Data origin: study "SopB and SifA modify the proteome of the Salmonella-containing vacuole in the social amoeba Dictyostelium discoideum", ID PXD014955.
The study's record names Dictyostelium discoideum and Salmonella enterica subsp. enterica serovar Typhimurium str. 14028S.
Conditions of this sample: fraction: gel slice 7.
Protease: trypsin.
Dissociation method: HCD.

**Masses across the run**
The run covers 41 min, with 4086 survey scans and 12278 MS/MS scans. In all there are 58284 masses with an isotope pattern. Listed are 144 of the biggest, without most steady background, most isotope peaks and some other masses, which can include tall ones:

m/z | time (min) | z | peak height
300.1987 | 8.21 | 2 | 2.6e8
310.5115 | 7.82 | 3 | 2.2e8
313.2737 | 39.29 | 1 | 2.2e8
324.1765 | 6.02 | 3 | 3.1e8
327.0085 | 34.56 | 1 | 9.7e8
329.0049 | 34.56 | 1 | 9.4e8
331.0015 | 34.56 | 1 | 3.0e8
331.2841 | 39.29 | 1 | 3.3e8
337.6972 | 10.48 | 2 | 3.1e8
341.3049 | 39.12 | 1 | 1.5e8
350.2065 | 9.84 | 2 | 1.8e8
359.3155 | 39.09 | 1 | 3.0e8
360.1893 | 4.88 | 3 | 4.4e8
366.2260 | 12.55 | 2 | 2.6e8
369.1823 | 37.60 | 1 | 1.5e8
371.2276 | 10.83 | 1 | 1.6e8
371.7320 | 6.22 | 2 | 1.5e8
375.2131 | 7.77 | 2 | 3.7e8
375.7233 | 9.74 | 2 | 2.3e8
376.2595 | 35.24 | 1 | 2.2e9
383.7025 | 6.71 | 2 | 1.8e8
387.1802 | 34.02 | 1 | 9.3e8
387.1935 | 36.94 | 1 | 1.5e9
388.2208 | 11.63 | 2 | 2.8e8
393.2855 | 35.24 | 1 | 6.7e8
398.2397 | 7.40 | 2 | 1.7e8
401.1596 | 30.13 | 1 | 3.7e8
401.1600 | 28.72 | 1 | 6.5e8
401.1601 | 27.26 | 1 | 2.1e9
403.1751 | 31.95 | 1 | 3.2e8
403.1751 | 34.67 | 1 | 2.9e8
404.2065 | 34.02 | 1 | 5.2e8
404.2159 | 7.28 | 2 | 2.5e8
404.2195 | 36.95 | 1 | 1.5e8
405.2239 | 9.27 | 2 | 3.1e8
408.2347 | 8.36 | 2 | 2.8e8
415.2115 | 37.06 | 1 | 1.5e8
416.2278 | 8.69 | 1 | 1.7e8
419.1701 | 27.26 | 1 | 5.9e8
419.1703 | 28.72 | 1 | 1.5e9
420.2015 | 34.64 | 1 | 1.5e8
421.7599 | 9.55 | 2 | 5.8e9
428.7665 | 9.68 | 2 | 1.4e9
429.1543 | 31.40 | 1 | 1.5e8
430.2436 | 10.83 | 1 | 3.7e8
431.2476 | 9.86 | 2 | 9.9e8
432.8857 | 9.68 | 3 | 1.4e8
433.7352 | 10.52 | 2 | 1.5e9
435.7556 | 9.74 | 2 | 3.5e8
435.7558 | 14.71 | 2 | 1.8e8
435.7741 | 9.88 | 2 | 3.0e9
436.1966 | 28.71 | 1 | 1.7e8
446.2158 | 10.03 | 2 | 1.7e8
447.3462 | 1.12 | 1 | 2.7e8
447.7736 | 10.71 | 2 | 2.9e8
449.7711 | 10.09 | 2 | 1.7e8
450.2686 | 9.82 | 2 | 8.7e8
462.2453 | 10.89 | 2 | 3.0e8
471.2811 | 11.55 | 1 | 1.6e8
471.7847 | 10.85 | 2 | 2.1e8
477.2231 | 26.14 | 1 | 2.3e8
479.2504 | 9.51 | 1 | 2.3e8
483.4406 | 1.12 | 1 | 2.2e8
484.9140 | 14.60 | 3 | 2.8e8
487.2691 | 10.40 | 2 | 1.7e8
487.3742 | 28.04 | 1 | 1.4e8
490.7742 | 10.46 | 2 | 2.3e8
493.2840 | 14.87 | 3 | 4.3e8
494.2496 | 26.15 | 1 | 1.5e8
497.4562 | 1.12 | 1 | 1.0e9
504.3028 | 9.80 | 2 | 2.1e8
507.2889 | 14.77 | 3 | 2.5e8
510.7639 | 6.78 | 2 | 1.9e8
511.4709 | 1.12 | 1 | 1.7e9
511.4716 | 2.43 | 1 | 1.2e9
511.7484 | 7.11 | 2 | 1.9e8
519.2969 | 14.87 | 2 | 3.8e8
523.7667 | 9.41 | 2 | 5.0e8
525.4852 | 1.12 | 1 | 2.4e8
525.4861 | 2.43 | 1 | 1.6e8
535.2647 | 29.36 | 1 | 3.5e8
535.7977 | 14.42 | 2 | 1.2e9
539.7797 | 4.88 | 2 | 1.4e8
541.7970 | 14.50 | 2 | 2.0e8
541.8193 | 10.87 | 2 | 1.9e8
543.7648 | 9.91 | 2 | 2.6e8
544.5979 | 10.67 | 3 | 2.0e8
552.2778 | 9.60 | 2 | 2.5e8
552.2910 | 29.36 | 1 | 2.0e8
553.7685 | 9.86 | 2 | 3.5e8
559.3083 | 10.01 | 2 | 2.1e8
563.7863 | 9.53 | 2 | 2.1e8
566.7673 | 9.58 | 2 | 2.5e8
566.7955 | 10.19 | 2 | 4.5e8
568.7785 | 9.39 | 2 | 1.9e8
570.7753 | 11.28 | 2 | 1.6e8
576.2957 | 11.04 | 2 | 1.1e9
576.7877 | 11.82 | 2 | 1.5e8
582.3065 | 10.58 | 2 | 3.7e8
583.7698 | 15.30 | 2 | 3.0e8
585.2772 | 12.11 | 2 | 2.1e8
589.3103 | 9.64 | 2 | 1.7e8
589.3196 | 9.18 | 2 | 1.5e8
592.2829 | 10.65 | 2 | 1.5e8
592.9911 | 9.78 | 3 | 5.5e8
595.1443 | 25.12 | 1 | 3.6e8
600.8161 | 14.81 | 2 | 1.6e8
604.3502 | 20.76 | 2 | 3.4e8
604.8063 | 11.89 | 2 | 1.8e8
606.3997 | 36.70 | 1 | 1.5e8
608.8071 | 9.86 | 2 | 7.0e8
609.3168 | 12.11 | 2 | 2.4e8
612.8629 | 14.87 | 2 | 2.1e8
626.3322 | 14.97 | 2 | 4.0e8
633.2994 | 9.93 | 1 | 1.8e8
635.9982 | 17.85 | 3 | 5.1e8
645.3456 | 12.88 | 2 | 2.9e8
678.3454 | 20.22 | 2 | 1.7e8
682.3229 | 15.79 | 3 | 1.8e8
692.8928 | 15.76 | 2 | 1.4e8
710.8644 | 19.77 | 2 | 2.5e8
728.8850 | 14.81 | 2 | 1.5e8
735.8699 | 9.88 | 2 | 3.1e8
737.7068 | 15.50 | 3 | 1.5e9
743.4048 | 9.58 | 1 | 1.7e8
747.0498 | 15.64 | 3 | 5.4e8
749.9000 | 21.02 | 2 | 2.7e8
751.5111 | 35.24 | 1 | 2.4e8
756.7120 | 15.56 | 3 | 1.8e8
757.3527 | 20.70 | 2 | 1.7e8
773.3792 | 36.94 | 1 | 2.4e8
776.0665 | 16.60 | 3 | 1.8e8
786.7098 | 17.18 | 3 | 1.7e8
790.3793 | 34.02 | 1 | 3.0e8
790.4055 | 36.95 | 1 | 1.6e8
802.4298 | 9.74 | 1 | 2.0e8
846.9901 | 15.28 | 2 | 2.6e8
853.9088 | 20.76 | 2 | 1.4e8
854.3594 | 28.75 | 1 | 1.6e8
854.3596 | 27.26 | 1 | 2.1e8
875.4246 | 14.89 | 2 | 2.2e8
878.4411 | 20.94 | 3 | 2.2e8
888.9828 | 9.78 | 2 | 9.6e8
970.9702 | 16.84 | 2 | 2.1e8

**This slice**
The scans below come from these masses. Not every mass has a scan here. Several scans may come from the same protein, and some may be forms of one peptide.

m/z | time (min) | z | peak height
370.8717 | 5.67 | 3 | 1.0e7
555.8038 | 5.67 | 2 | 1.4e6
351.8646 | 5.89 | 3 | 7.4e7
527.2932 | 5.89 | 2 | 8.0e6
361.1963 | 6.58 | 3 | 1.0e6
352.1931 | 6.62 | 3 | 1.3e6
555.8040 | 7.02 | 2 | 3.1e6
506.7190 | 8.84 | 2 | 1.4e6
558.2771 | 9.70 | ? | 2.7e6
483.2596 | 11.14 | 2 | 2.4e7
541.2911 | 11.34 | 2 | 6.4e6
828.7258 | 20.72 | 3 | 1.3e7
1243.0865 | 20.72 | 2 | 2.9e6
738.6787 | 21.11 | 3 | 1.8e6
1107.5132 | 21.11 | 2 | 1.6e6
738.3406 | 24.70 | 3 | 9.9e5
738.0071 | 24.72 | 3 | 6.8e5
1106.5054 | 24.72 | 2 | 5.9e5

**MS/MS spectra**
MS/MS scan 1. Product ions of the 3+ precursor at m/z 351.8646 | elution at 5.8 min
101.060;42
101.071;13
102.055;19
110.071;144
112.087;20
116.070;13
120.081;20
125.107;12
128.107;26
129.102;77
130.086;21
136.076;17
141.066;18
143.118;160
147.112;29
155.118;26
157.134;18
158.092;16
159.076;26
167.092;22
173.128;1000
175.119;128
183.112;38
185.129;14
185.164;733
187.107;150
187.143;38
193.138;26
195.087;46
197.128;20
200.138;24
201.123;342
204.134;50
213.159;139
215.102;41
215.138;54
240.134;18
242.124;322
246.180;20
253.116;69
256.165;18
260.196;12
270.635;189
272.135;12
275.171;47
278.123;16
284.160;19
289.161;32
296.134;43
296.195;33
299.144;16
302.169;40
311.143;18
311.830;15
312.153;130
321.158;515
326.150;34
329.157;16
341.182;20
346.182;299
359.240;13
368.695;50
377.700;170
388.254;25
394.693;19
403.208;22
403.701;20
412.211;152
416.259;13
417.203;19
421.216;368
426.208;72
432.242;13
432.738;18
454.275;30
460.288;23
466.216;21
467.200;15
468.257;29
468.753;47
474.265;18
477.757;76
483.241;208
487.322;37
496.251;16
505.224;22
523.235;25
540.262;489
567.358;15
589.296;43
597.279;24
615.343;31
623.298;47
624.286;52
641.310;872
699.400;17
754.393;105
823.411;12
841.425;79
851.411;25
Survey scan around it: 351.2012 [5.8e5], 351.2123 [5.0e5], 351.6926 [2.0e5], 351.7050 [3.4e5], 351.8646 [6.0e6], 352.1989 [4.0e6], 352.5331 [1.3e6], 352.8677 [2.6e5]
Identified fragments: y1 (175.119); y2 (289.161); y3 (346.182); y4 (483.241); y4^2 (242.124); y5 (540.262); y5^2 (270.635); y6 (641.310); y6^2 (321.158); y7 (754.393); y7^2 (377.700); y8 (841.425); y8^2 (421.216); y9^2 (477.757); b2 (213.159); y1-NH3 (158.092); y2-NH3 (272.135); y3-NH3 (329.157); y4-NH3 (466.216); y5-NH3 (523.235); y6-H2O (623.298); y6-NH3 (624.286); y6-H2O^2 (312.153); y7-H2O^2 (368.695); y8-H2O (823.411); y8-H2O^2 (412.211); y9-H2O^2 (468.753); a2 (185.164); int TG-H2O (141.066); int TG (159.076); int GH-CO (167.092); int LS-CO (173.128); int LS-H2O (183.112); int LT-CO (187.143); int GH (195.087); int LT-H2O (197.128); int LS (201.123); int LT (215.138); int TGH-H2O (278.123); int SLT-H2O (284.160); int TGH (296.134); int SLT (302.169); imm H (110.071); imm R-NH3 (112.087)
Likeliest peptide: VLSLTGHGNR (99%)
Protein: Guanine nucleotide-binding protein subunit beta (gpbA, P36408)

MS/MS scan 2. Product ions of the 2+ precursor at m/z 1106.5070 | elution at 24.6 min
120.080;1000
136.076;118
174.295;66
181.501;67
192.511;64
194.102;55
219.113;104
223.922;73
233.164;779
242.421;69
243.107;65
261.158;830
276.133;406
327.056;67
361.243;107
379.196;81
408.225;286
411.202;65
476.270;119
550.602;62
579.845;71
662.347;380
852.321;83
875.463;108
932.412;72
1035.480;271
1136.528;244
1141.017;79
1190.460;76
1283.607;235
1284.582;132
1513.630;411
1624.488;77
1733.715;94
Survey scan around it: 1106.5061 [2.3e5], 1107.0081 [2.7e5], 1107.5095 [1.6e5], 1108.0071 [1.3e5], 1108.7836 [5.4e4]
Identified fragments: y3 (361.243); y4 (476.270); y5 (662.347); y7 (875.463); y8 (1035.480); y9 (1136.528); y10 (1283.607); y12 (1513.630); y14 (1733.715); b2 (261.158); b3 (408.225); a2 (233.164); int FA (219.113); int FAG (276.133); imm F (120.080); imm Y (136.076)
Likeliest peptide: FLFAGYDDFTC[Carbamidomethyl]NVWDTLK (99%)
Protein: Guanine nucleotide-binding protein subunit beta (gpbA, P36408)

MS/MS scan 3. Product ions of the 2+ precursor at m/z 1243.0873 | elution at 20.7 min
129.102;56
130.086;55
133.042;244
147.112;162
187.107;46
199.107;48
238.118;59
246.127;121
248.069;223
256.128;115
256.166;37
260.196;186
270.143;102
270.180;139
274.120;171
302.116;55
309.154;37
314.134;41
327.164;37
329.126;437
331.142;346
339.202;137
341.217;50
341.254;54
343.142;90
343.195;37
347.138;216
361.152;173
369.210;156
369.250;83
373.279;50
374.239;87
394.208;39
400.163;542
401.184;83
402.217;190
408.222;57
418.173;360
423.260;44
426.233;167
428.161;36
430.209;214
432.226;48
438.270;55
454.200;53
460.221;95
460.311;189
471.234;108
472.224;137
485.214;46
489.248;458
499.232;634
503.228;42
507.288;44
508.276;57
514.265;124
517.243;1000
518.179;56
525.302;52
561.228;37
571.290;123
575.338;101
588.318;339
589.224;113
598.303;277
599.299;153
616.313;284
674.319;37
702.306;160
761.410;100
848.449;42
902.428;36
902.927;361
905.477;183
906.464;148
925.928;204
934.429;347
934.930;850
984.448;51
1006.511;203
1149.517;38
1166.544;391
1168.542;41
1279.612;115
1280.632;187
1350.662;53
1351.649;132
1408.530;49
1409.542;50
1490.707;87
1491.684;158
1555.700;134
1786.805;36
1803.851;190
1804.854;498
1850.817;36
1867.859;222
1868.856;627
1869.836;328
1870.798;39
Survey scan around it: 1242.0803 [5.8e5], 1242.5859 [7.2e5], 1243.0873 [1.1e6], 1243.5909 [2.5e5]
Identified fragments: y1 (147.112); y2 (260.196); y3 (373.279); y4 (460.311); y5 (575.338); y6 (761.410); y7 (848.449); y8 (905.477); y9 (1006.511); y10 (1166.544); y11 (1279.612); y12 (1350.662); y17 (1867.859); y17^2 (934.429); b2 (187.107); b3 (347.138); b4 (460.221); b5 (517.243); b6 (616.313); y1-H2O (129.102); y1-NH3 (130.086); y10-NH3 (1149.517); y17-CH4SO (1803.851); y17-NH3 (1850.817); y17-CH4SO^2 (902.428); y17-NH3^2 (925.928); b3-H2O (329.126); b5-H2O (499.232); b6-H2O (598.303); a4 (432.226); a5 (489.248); a6 (588.318); int LGV (270.180); int PTD (314.134); int C[Carbamidomethyl]LG (331.142); int SC[Carbamidomethyl]L-H2O (343.142); int SC[Carbamidomethyl]L (361.152); int SC[Carbamidomethyl]LG (418.173); int C[Carbamidomethyl]LGV (430.209); int PTDGM[Oxidation]A (589.224); imm C(cam) (133.042); y17-CH4SO^2+i (902.927); y17^2+i (934.930); y17-CH4SO+i (1804.854); y17+i (1868.856)
Likeliest peptide: VSC[Carbamidomethyl]LGVPTDGM[Oxidation]ALC[Carbamidomethyl]TGSWDSLLK via the M+2 peak (99%)
Protein: Guanine nucleotide-binding protein subunit beta (gpbA, P36408)

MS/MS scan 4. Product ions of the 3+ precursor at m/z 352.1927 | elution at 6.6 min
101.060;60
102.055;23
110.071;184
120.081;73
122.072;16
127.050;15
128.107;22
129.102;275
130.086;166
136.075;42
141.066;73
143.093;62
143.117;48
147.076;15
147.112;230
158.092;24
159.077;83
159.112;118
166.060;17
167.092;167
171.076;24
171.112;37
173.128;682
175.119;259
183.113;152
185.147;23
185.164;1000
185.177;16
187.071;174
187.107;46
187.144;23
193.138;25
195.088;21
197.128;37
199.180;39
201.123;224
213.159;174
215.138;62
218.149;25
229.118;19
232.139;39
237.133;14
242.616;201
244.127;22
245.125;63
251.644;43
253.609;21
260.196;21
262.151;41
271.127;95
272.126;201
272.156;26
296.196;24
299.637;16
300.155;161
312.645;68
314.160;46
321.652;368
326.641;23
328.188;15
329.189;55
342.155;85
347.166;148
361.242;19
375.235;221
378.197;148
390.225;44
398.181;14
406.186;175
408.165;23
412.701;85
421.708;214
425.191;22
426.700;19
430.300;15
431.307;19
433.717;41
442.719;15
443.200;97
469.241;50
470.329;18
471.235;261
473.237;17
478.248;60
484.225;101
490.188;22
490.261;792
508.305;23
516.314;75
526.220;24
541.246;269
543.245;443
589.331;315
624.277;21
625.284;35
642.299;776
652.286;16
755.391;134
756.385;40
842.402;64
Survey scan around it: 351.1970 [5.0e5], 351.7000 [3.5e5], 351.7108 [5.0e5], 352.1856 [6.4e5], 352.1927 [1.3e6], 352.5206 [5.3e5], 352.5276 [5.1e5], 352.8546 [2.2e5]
Compared with scan 1, the neutral mass is about 0.98 Da heavier. Recurring here: scan 1's b2 and y1. Shifted by that mass, divided by the ion's charge: scan 1's y3 to 347.166, y4 to 484.225, y4^2 to 242.616, y5 to 541.246, y5^2 to 271.127.
Identified fragments: y1 (175.119); y3 (347.166); y4 (484.225); y4^2 (242.616); y5 (541.246); y5^2 (271.127); y6 (642.299); y6^2 (321.652); y7^2 (378.197); y8 (842.402); y8^2 (421.708); y9^2 (478.248); b2 (213.159); y1-NH3 (158.092); y6-H2O (624.277); y6-H2O^2 (312.645); y8-H2O^2 (412.701); y9-H2O^2 (469.241); a2 (185.164); imm H (110.071)
Likeliest peptide: VLSLTGHGN[Deamidated]R (98%)
Protein: Guanine nucleotide-binding protein subunit beta (gpbA, P36408)

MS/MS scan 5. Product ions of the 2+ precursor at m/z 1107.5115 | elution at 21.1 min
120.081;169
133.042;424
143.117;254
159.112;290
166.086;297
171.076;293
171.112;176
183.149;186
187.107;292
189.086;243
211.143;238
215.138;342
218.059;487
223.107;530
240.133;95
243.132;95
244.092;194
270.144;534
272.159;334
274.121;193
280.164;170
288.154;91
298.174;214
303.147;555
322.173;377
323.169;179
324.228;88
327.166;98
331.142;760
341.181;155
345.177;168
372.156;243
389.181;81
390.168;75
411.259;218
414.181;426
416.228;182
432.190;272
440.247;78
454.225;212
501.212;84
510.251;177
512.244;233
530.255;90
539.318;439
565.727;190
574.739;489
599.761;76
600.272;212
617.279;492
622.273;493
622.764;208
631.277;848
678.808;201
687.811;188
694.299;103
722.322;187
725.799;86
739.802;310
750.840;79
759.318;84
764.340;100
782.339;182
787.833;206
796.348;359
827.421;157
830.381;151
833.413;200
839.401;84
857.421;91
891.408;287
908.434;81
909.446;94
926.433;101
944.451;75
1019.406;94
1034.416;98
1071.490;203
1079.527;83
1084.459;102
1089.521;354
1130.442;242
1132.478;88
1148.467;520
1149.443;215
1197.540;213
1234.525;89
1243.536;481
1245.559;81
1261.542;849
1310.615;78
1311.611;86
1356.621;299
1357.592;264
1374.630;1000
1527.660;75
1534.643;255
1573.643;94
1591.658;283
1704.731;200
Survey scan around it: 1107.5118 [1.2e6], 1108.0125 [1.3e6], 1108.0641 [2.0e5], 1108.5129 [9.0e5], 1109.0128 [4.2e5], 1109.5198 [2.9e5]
Identified fragments: y1 (166.086); y2 (223.107); y3 (322.173); y5 (510.251); b2 (243.132); b3 (390.168); b6 (782.339); b8 (1034.416); b9 (1148.467); b9^2 (574.739); b10 (1261.542); b10^2 (631.277); b11 (1374.630); b11^2 (687.811); b12 (1534.643); b13 (1591.658); b13^2 (796.348); b3-H2O (372.156); b4-CH4SO (454.225); b6-H2O (764.340); b9-CH4SO (1084.459); b9-H2O (1130.442); b9-H2O^2 (565.727); b10-H2O (1243.536); b10-H2O^2 (622.273); b10-NH3^2 (622.764); b11-H2O (1356.621); b11-NH3 (1357.592); b11-H2O^2 (678.808); b12-NH3^2 (759.318); b13-NH3^2 (787.833); a2 (215.138); int GI-CO (143.117); int SV-CO (159.112); int TS-H2O (171.076); int GI (171.112); int SV (187.107); int TS (189.086); int C[Carbamidomethyl]G (218.059); int TSV-H2O (270.144); int GIT (272.159); int LC[Carbamidomethyl] (274.121); int TSV (288.154); int LC[Carbamidomethyl]G (331.142); int TSVG (345.177); int LM[Oxidation]Q (389.181); int C[Carbamidomethyl]GIT (432.190); imm F (120.081); imm C(cam) (133.042)
Likeliest peptide: ELM[Oxidation]QYTHDNILC[Carbamidomethyl]GITSVGF (99%)
Protein: Guanine nucleotide-binding protein subunit beta (gpbA, P36408)

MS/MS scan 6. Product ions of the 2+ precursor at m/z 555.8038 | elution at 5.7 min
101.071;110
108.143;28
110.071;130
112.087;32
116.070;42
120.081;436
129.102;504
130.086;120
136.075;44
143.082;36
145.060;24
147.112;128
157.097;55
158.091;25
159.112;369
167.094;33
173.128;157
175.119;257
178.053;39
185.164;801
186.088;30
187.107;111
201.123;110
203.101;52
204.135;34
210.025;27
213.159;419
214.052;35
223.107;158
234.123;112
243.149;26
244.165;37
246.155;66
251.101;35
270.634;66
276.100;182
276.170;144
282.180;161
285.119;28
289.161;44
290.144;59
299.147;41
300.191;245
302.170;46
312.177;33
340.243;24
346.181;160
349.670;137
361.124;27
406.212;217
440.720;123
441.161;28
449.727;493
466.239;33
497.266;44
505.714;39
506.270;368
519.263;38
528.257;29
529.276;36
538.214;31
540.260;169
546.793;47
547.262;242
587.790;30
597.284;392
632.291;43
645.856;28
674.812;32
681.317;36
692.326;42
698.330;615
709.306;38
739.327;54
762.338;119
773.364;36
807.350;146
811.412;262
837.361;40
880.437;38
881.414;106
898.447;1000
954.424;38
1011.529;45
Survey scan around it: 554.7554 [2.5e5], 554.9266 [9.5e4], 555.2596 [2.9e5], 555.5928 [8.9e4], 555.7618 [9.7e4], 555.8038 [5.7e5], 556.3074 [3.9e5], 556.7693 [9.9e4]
Compared with scan 1, this peptide measures about 57.02 Da heavier. The peaks in common include that scan's b2, y1, y2 and y3. Moved by the same mass, divided by the ion's charge: that scan's y4 to 540.260, y5 to 597.284, y5^2 to 299.147, y6 to 698.330, y6^2 to 349.670.
Identified fragments: y1 (175.119); y2 (289.161); y3 (346.181); y4 (540.260); y5 (597.284); y5^2 (299.147); y6 (698.330); y6^2 (349.670); y7 (811.412); y7^2 (406.212); y8 (898.447); y8^2 (449.727); y9 (1011.529); y9^2 (506.270); b2 (213.159); b3 (300.191); y1-NH3 (158.091); y8-H2O (880.437); y8-NH3 (881.414); y8-H2O^2 (440.720); y9-H2O^2 (497.266); b3-H2O (282.180); a2 (185.164); parent-H2O^2 (546.793); int LS-CO (173.128); int LS (201.123); int SLT (302.170); int LTGH[Carbamidomethyl] (466.239); imm H (110.071); imm R-NH3 (112.087)
Likeliest peptide: VLSLTGH[Carbamidomethyl]GNR (90%)
Protein: Guanine nucleotide-binding protein subunit beta (gpbA, P36408)

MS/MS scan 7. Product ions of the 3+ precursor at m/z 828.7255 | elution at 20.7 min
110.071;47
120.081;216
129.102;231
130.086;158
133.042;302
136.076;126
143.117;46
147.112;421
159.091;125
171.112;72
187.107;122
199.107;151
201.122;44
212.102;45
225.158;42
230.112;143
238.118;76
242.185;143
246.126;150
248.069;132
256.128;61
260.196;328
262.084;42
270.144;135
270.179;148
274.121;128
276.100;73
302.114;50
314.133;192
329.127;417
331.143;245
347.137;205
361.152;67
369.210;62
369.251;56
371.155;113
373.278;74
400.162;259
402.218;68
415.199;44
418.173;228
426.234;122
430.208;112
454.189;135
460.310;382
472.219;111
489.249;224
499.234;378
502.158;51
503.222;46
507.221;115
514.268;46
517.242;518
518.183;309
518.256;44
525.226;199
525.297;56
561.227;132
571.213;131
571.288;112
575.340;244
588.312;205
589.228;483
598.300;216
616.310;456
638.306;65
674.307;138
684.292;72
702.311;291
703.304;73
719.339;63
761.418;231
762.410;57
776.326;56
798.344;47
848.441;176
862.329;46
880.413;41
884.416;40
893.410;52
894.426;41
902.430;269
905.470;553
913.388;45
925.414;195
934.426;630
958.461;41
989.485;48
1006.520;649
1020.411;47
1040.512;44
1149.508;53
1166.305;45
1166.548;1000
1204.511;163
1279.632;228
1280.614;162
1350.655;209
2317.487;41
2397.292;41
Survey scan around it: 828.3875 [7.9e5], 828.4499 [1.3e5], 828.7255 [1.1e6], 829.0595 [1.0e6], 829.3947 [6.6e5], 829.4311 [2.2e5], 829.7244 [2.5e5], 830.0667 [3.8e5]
Identified fragments: y1 (147.112); y2 (260.196); y3 (373.278); y4 (460.310); y5 (575.340); y6 (761.418); y7 (848.441); y8 (905.470); y9 (1006.520); y10 (1166.548); y11 (1279.632); y12 (1350.655); y17^2 (934.426); b2 (187.107); b3 (347.137); b5 (517.242); b6 (616.310); y1-H2O (129.102); y1-NH3 (130.086); y2-H2O (242.185); y9-NH3 (989.485); y10-NH3 (1149.508); y17-CH4SO^2 (902.430); y17-H2O^2 (925.414); b3-H2O (329.127); b5-H2O (499.234); b6-H2O (598.300); a5 (489.249); a6 (588.312); int LG-CO (143.117); int LG (171.112); int PT (199.107); int SL (201.122); int C[Carbamidomethyl]L-CO (246.126); int SC[Carbamidomethyl] (248.069); int C[Carbamidomethyl]T (262.084); int LGV (270.179); int C[Carbamidomethyl]L (274.121); int GM[Oxidation]A (276.100); int WD (302.114); int PTD (314.133); int C[Carbamidomethyl]LG (331.143); int SC[Carbamidomethyl]L (361.152); int PTDG (371.155); int SC[Carbamidomethyl]LG (418.173); int C[Carbamidomethyl]LGV (430.208); int PTDGM[Oxidation]A (589.228); imm C(cam) (133.042); imm W (159.091)
Likeliest peptide: VSC[Carbamidomethyl]LGVPTDGM[Oxidation]ALC[Carbamidomethyl]TGSWDSLLK via the M+1 peak (99%)
Protein: Guanine nucleotide-binding protein subunit beta (gpbA, P36408)

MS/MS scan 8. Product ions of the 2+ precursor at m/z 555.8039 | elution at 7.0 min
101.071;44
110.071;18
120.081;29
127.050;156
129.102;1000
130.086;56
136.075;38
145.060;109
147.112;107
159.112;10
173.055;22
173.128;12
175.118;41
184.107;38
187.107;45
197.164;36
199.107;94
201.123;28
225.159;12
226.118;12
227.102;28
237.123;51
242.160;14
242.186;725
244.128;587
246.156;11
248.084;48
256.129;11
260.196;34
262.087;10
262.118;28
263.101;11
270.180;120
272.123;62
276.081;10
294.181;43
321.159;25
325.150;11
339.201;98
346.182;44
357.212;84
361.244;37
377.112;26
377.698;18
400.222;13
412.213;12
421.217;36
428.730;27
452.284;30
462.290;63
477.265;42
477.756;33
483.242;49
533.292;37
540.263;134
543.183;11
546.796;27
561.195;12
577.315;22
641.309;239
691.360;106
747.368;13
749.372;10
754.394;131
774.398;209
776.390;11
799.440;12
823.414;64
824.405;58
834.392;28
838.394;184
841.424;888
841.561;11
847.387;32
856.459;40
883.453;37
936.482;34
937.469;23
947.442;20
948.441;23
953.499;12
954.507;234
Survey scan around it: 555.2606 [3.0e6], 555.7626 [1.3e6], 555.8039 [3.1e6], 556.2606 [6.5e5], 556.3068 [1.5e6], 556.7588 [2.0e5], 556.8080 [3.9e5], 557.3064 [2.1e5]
Against scan 1, the neutral mass is about 57.02 Da heavier. Shared peaks include scan 1's y5, y6, y6^2, y7, y7^2, y8, y8^2 and y9^2. Shifted by that mass: scan 1's b2 to 270.180.
Identified fragments: y1 (175.118); y3 (346.182); y4 (483.242); y5 (540.263); y6 (641.309); y6^2 (321.159); y7 (754.394); y7^2 (377.698); y8 (841.424); y8^2 (421.217); y9 (954.507); y9^2 (477.756); b2 (270.180); b3 (357.212); b9 (936.482); y5-NH3^2 (262.118); y8-H2O (823.414); y8-NH3 (824.405); y8-H2O^2 (412.213); b3-H2O (339.201); b4-H2O (452.284); a1 (129.102); a2 (242.186); parent-H2O^2 (546.796); int LS-CO (173.128); int LS (201.123); imm H (110.071)
Likeliest peptide: [Carbamidomethyl]-VLSLTGHGNR (75%) or none of these (25%)
Protein: Guanine nucleotide-binding protein subunit beta (gpbA, P36408), if the peptide is right

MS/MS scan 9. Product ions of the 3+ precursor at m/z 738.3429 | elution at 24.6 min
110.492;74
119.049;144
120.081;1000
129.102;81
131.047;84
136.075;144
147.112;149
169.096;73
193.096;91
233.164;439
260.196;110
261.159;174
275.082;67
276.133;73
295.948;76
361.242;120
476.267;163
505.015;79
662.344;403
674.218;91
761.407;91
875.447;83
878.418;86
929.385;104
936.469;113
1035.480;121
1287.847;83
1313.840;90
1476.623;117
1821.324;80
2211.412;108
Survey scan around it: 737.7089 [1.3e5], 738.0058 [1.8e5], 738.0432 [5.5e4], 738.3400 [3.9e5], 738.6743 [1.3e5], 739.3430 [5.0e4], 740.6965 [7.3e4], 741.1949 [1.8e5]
Identified fragments: y1 (147.112); y2 (260.196); y3 (361.242); y4 (476.267); y5 (662.344); y6 (761.407); y7 (875.447); y8 (1035.480); b2 (261.159); b8 (929.385); y1-H2O (129.102); a2 (233.164); int FAG (276.133); imm F (120.081); imm Y (136.075)
Likeliest peptide: FLFAGYDDFTC[Carbamidomethyl]NVWDTLK via the M+1 peak (99%)
Protein: Guanine nucleotide-binding protein subunit beta (gpbA, P36408)

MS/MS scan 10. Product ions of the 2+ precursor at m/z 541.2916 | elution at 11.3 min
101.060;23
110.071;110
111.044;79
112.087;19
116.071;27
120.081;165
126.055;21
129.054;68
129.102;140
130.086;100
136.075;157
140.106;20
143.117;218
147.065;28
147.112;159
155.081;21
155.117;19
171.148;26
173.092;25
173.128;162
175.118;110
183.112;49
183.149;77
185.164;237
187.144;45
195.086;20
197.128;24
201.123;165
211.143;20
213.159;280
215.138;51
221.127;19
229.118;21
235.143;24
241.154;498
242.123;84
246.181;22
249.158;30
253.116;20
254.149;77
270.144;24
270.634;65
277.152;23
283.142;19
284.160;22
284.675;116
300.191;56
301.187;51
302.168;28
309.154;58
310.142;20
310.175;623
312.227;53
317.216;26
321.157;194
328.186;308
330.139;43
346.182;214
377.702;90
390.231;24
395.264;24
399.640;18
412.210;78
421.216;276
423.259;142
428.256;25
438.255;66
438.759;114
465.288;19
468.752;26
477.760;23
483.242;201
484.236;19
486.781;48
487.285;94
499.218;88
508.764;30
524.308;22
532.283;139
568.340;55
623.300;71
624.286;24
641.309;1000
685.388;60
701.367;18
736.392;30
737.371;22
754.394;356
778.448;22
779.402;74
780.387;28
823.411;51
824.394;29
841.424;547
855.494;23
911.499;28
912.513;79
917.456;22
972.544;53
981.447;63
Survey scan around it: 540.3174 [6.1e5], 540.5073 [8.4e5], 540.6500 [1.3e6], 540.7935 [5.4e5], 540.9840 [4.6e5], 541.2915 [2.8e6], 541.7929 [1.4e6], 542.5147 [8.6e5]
Against scan 1, the neutral mass is about 28.00 Da heavier. Shared peaks include scan 1's y5^2, y6, y6^2, y7, y7^2, y8, y8^2 and y9^2. Moved by the same mass: scan 1's b2 to 241.154.
Identified fragments: y1 (175.118); y3 (346.182); y4 (483.242); y5^2 (270.634); y6 (641.309); y6^2 (321.157); y7 (754.394); y7^2 (377.702); y8 (841.424); y8^2 (421.216); y9^2 (477.760); b2 (241.154); b3 (328.186); b7 (736.392); y6-H2O (623.300); y6-NH3 (624.286); y7-NH3 (737.371); y8-H2O (823.411); y8-NH3 (824.394); y8-H2O^2 (412.210); y9-H2O^2 (468.752); b3-H2O (310.175); b4-H2O (423.259); b5-H2O (524.308); a2 (213.159); a3 (300.191); parent-H2O^2 (532.283); int LS-CO (173.128); int LS-H2O (183.112); int LT-CO (187.144); int GH (195.086); int LT-H2O (197.128); int LS (201.123); int LT (215.138); int SLT-H2O (284.160); int SLT (302.168); imm H (110.071); imm R-NH3 (112.087)
Likeliest peptide: [Formyl]-VLSLTGHGNR (85%) or none of these (15%)
Protein: Guanine nucleotide-binding protein subunit beta (gpbA, P36408)

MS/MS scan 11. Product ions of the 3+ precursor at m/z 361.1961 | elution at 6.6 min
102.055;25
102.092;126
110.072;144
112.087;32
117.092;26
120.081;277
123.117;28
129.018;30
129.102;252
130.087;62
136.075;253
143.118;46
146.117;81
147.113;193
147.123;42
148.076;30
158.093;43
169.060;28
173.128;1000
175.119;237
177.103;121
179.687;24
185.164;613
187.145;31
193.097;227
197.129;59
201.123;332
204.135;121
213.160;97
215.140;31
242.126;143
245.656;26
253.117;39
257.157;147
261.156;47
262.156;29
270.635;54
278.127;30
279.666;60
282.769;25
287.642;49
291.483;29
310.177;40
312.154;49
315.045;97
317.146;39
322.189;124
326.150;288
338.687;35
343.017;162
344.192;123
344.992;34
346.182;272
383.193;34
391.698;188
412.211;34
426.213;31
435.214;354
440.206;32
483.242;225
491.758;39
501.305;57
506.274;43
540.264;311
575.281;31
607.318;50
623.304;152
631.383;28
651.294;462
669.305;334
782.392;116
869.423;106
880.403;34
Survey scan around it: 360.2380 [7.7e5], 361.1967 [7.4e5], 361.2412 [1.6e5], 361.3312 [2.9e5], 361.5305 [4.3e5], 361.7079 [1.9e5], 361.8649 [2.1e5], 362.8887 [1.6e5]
Same neutral mass as scan 10, at another charge, but 5 min earlier. A modification may sit on another residue here, which would move the fragments between the two sites. Recurring here: scan 10's y1, y3, y4 and y5^2.
Identified fragments: y1 (175.119); y3 (346.182); y4 (483.242); y4^2 (242.126); y5 (540.264); y5^2 (270.635); y6 (669.305); y7 (782.392); y7^2 (391.698); y8 (869.423); y8^2 (435.214); y9^2 (491.758); b2 (213.160); y1-NH3 (158.093); y6-H2O (651.294); y6-H2O^2 (326.150); y8-H2O^2 (426.213); a2 (185.164); int LS-CO (173.128); int LS (201.123); imm H (110.072); imm R-NH3 (112.087)
Likeliest peptide: VLSLT[Formyl]GHGNR (90%)
Protein: Guanine nucleotide-binding protein subunit beta (gpbA, P36408)

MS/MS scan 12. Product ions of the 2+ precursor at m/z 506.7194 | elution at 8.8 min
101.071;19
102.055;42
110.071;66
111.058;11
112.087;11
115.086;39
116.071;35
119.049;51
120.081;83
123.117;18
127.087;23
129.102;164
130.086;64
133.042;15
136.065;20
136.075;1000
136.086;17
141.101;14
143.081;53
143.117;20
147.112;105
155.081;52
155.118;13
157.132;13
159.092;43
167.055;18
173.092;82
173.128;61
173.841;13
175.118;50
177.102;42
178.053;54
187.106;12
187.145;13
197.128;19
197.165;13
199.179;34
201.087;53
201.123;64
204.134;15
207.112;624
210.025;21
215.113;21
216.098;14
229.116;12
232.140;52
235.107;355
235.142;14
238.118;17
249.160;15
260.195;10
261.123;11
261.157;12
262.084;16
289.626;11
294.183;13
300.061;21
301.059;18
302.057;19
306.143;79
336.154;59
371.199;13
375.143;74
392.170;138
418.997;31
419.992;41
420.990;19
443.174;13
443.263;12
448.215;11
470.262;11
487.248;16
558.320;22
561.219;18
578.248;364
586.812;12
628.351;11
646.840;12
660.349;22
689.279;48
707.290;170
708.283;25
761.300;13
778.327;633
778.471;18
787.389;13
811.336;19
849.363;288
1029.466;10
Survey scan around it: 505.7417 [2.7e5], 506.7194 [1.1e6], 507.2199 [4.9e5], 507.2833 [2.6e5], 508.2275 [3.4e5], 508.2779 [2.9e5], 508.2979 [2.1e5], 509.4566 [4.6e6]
Identified fragments: no assignments
Likeliest peptide: no peptide assigned

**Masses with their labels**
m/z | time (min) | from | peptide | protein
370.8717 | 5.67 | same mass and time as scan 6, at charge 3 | VLSLTGH[Carbamidomethyl]GNR | gpbA
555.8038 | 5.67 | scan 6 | VLSLTGH[Carbamidomethyl]GNR | gpbA
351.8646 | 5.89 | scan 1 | VLSLTGHGNR | gpbA
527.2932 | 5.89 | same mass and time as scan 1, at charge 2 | VLSLTGHGNR | gpbA
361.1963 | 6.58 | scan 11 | VLSLT[Formyl]GHGNR | gpbA
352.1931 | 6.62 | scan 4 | VLSLTGHGN[Deamidated]R | gpbA
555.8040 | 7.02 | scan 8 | [Carbamidomethyl]-VLSLTGHGNR (uncertain) | gpbA, if the peptide is right
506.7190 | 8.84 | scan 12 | no label | -
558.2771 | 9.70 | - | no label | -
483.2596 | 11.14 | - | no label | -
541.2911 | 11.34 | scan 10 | [Formyl]-VLSLTGHGNR | gpbA
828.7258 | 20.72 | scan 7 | VSC[Carbamidomethyl]LGVPTDGM[Oxidation]ALC[Carbamidomethyl]TGSWDSLLK via the M+1 peak | gpbA
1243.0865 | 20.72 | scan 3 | VSC[Carbamidomethyl]LGVPTDGM[Oxidation]ALC[Carbamidomethyl]TGSWDSLLK via the M+2 peak | gpbA
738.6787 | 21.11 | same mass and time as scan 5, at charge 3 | ELM[Oxidation]QYTHDNILC[Carbamidomethyl]GITSVGF | gpbA
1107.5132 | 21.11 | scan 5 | ELM[Oxidation]QYTHDNILC[Carbamidomethyl]GITSVGF | gpbA
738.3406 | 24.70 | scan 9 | FLFAGYDDFTC[Carbamidomethyl]NVWDTLK via the M+1 peak | gpbA
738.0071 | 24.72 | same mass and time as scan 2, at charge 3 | FLFAGYDDFTC[Carbamidomethyl]NVWDTLK | gpbA
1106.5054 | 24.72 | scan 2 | FLFAGYDDFTC[Carbamidomethyl]NVWDTLK | gpbA

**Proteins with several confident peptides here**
- Scans 1, 2, 3, 4, 5, 6, 7, 9, 10 and 11: 4 peptides of Guanine nucleotide-binding protein subunit beta (gpbA, P36408). These scans cover residues 267-285, 291-308 and 312-344 of its 347 residues. Scan 8 may belong here too.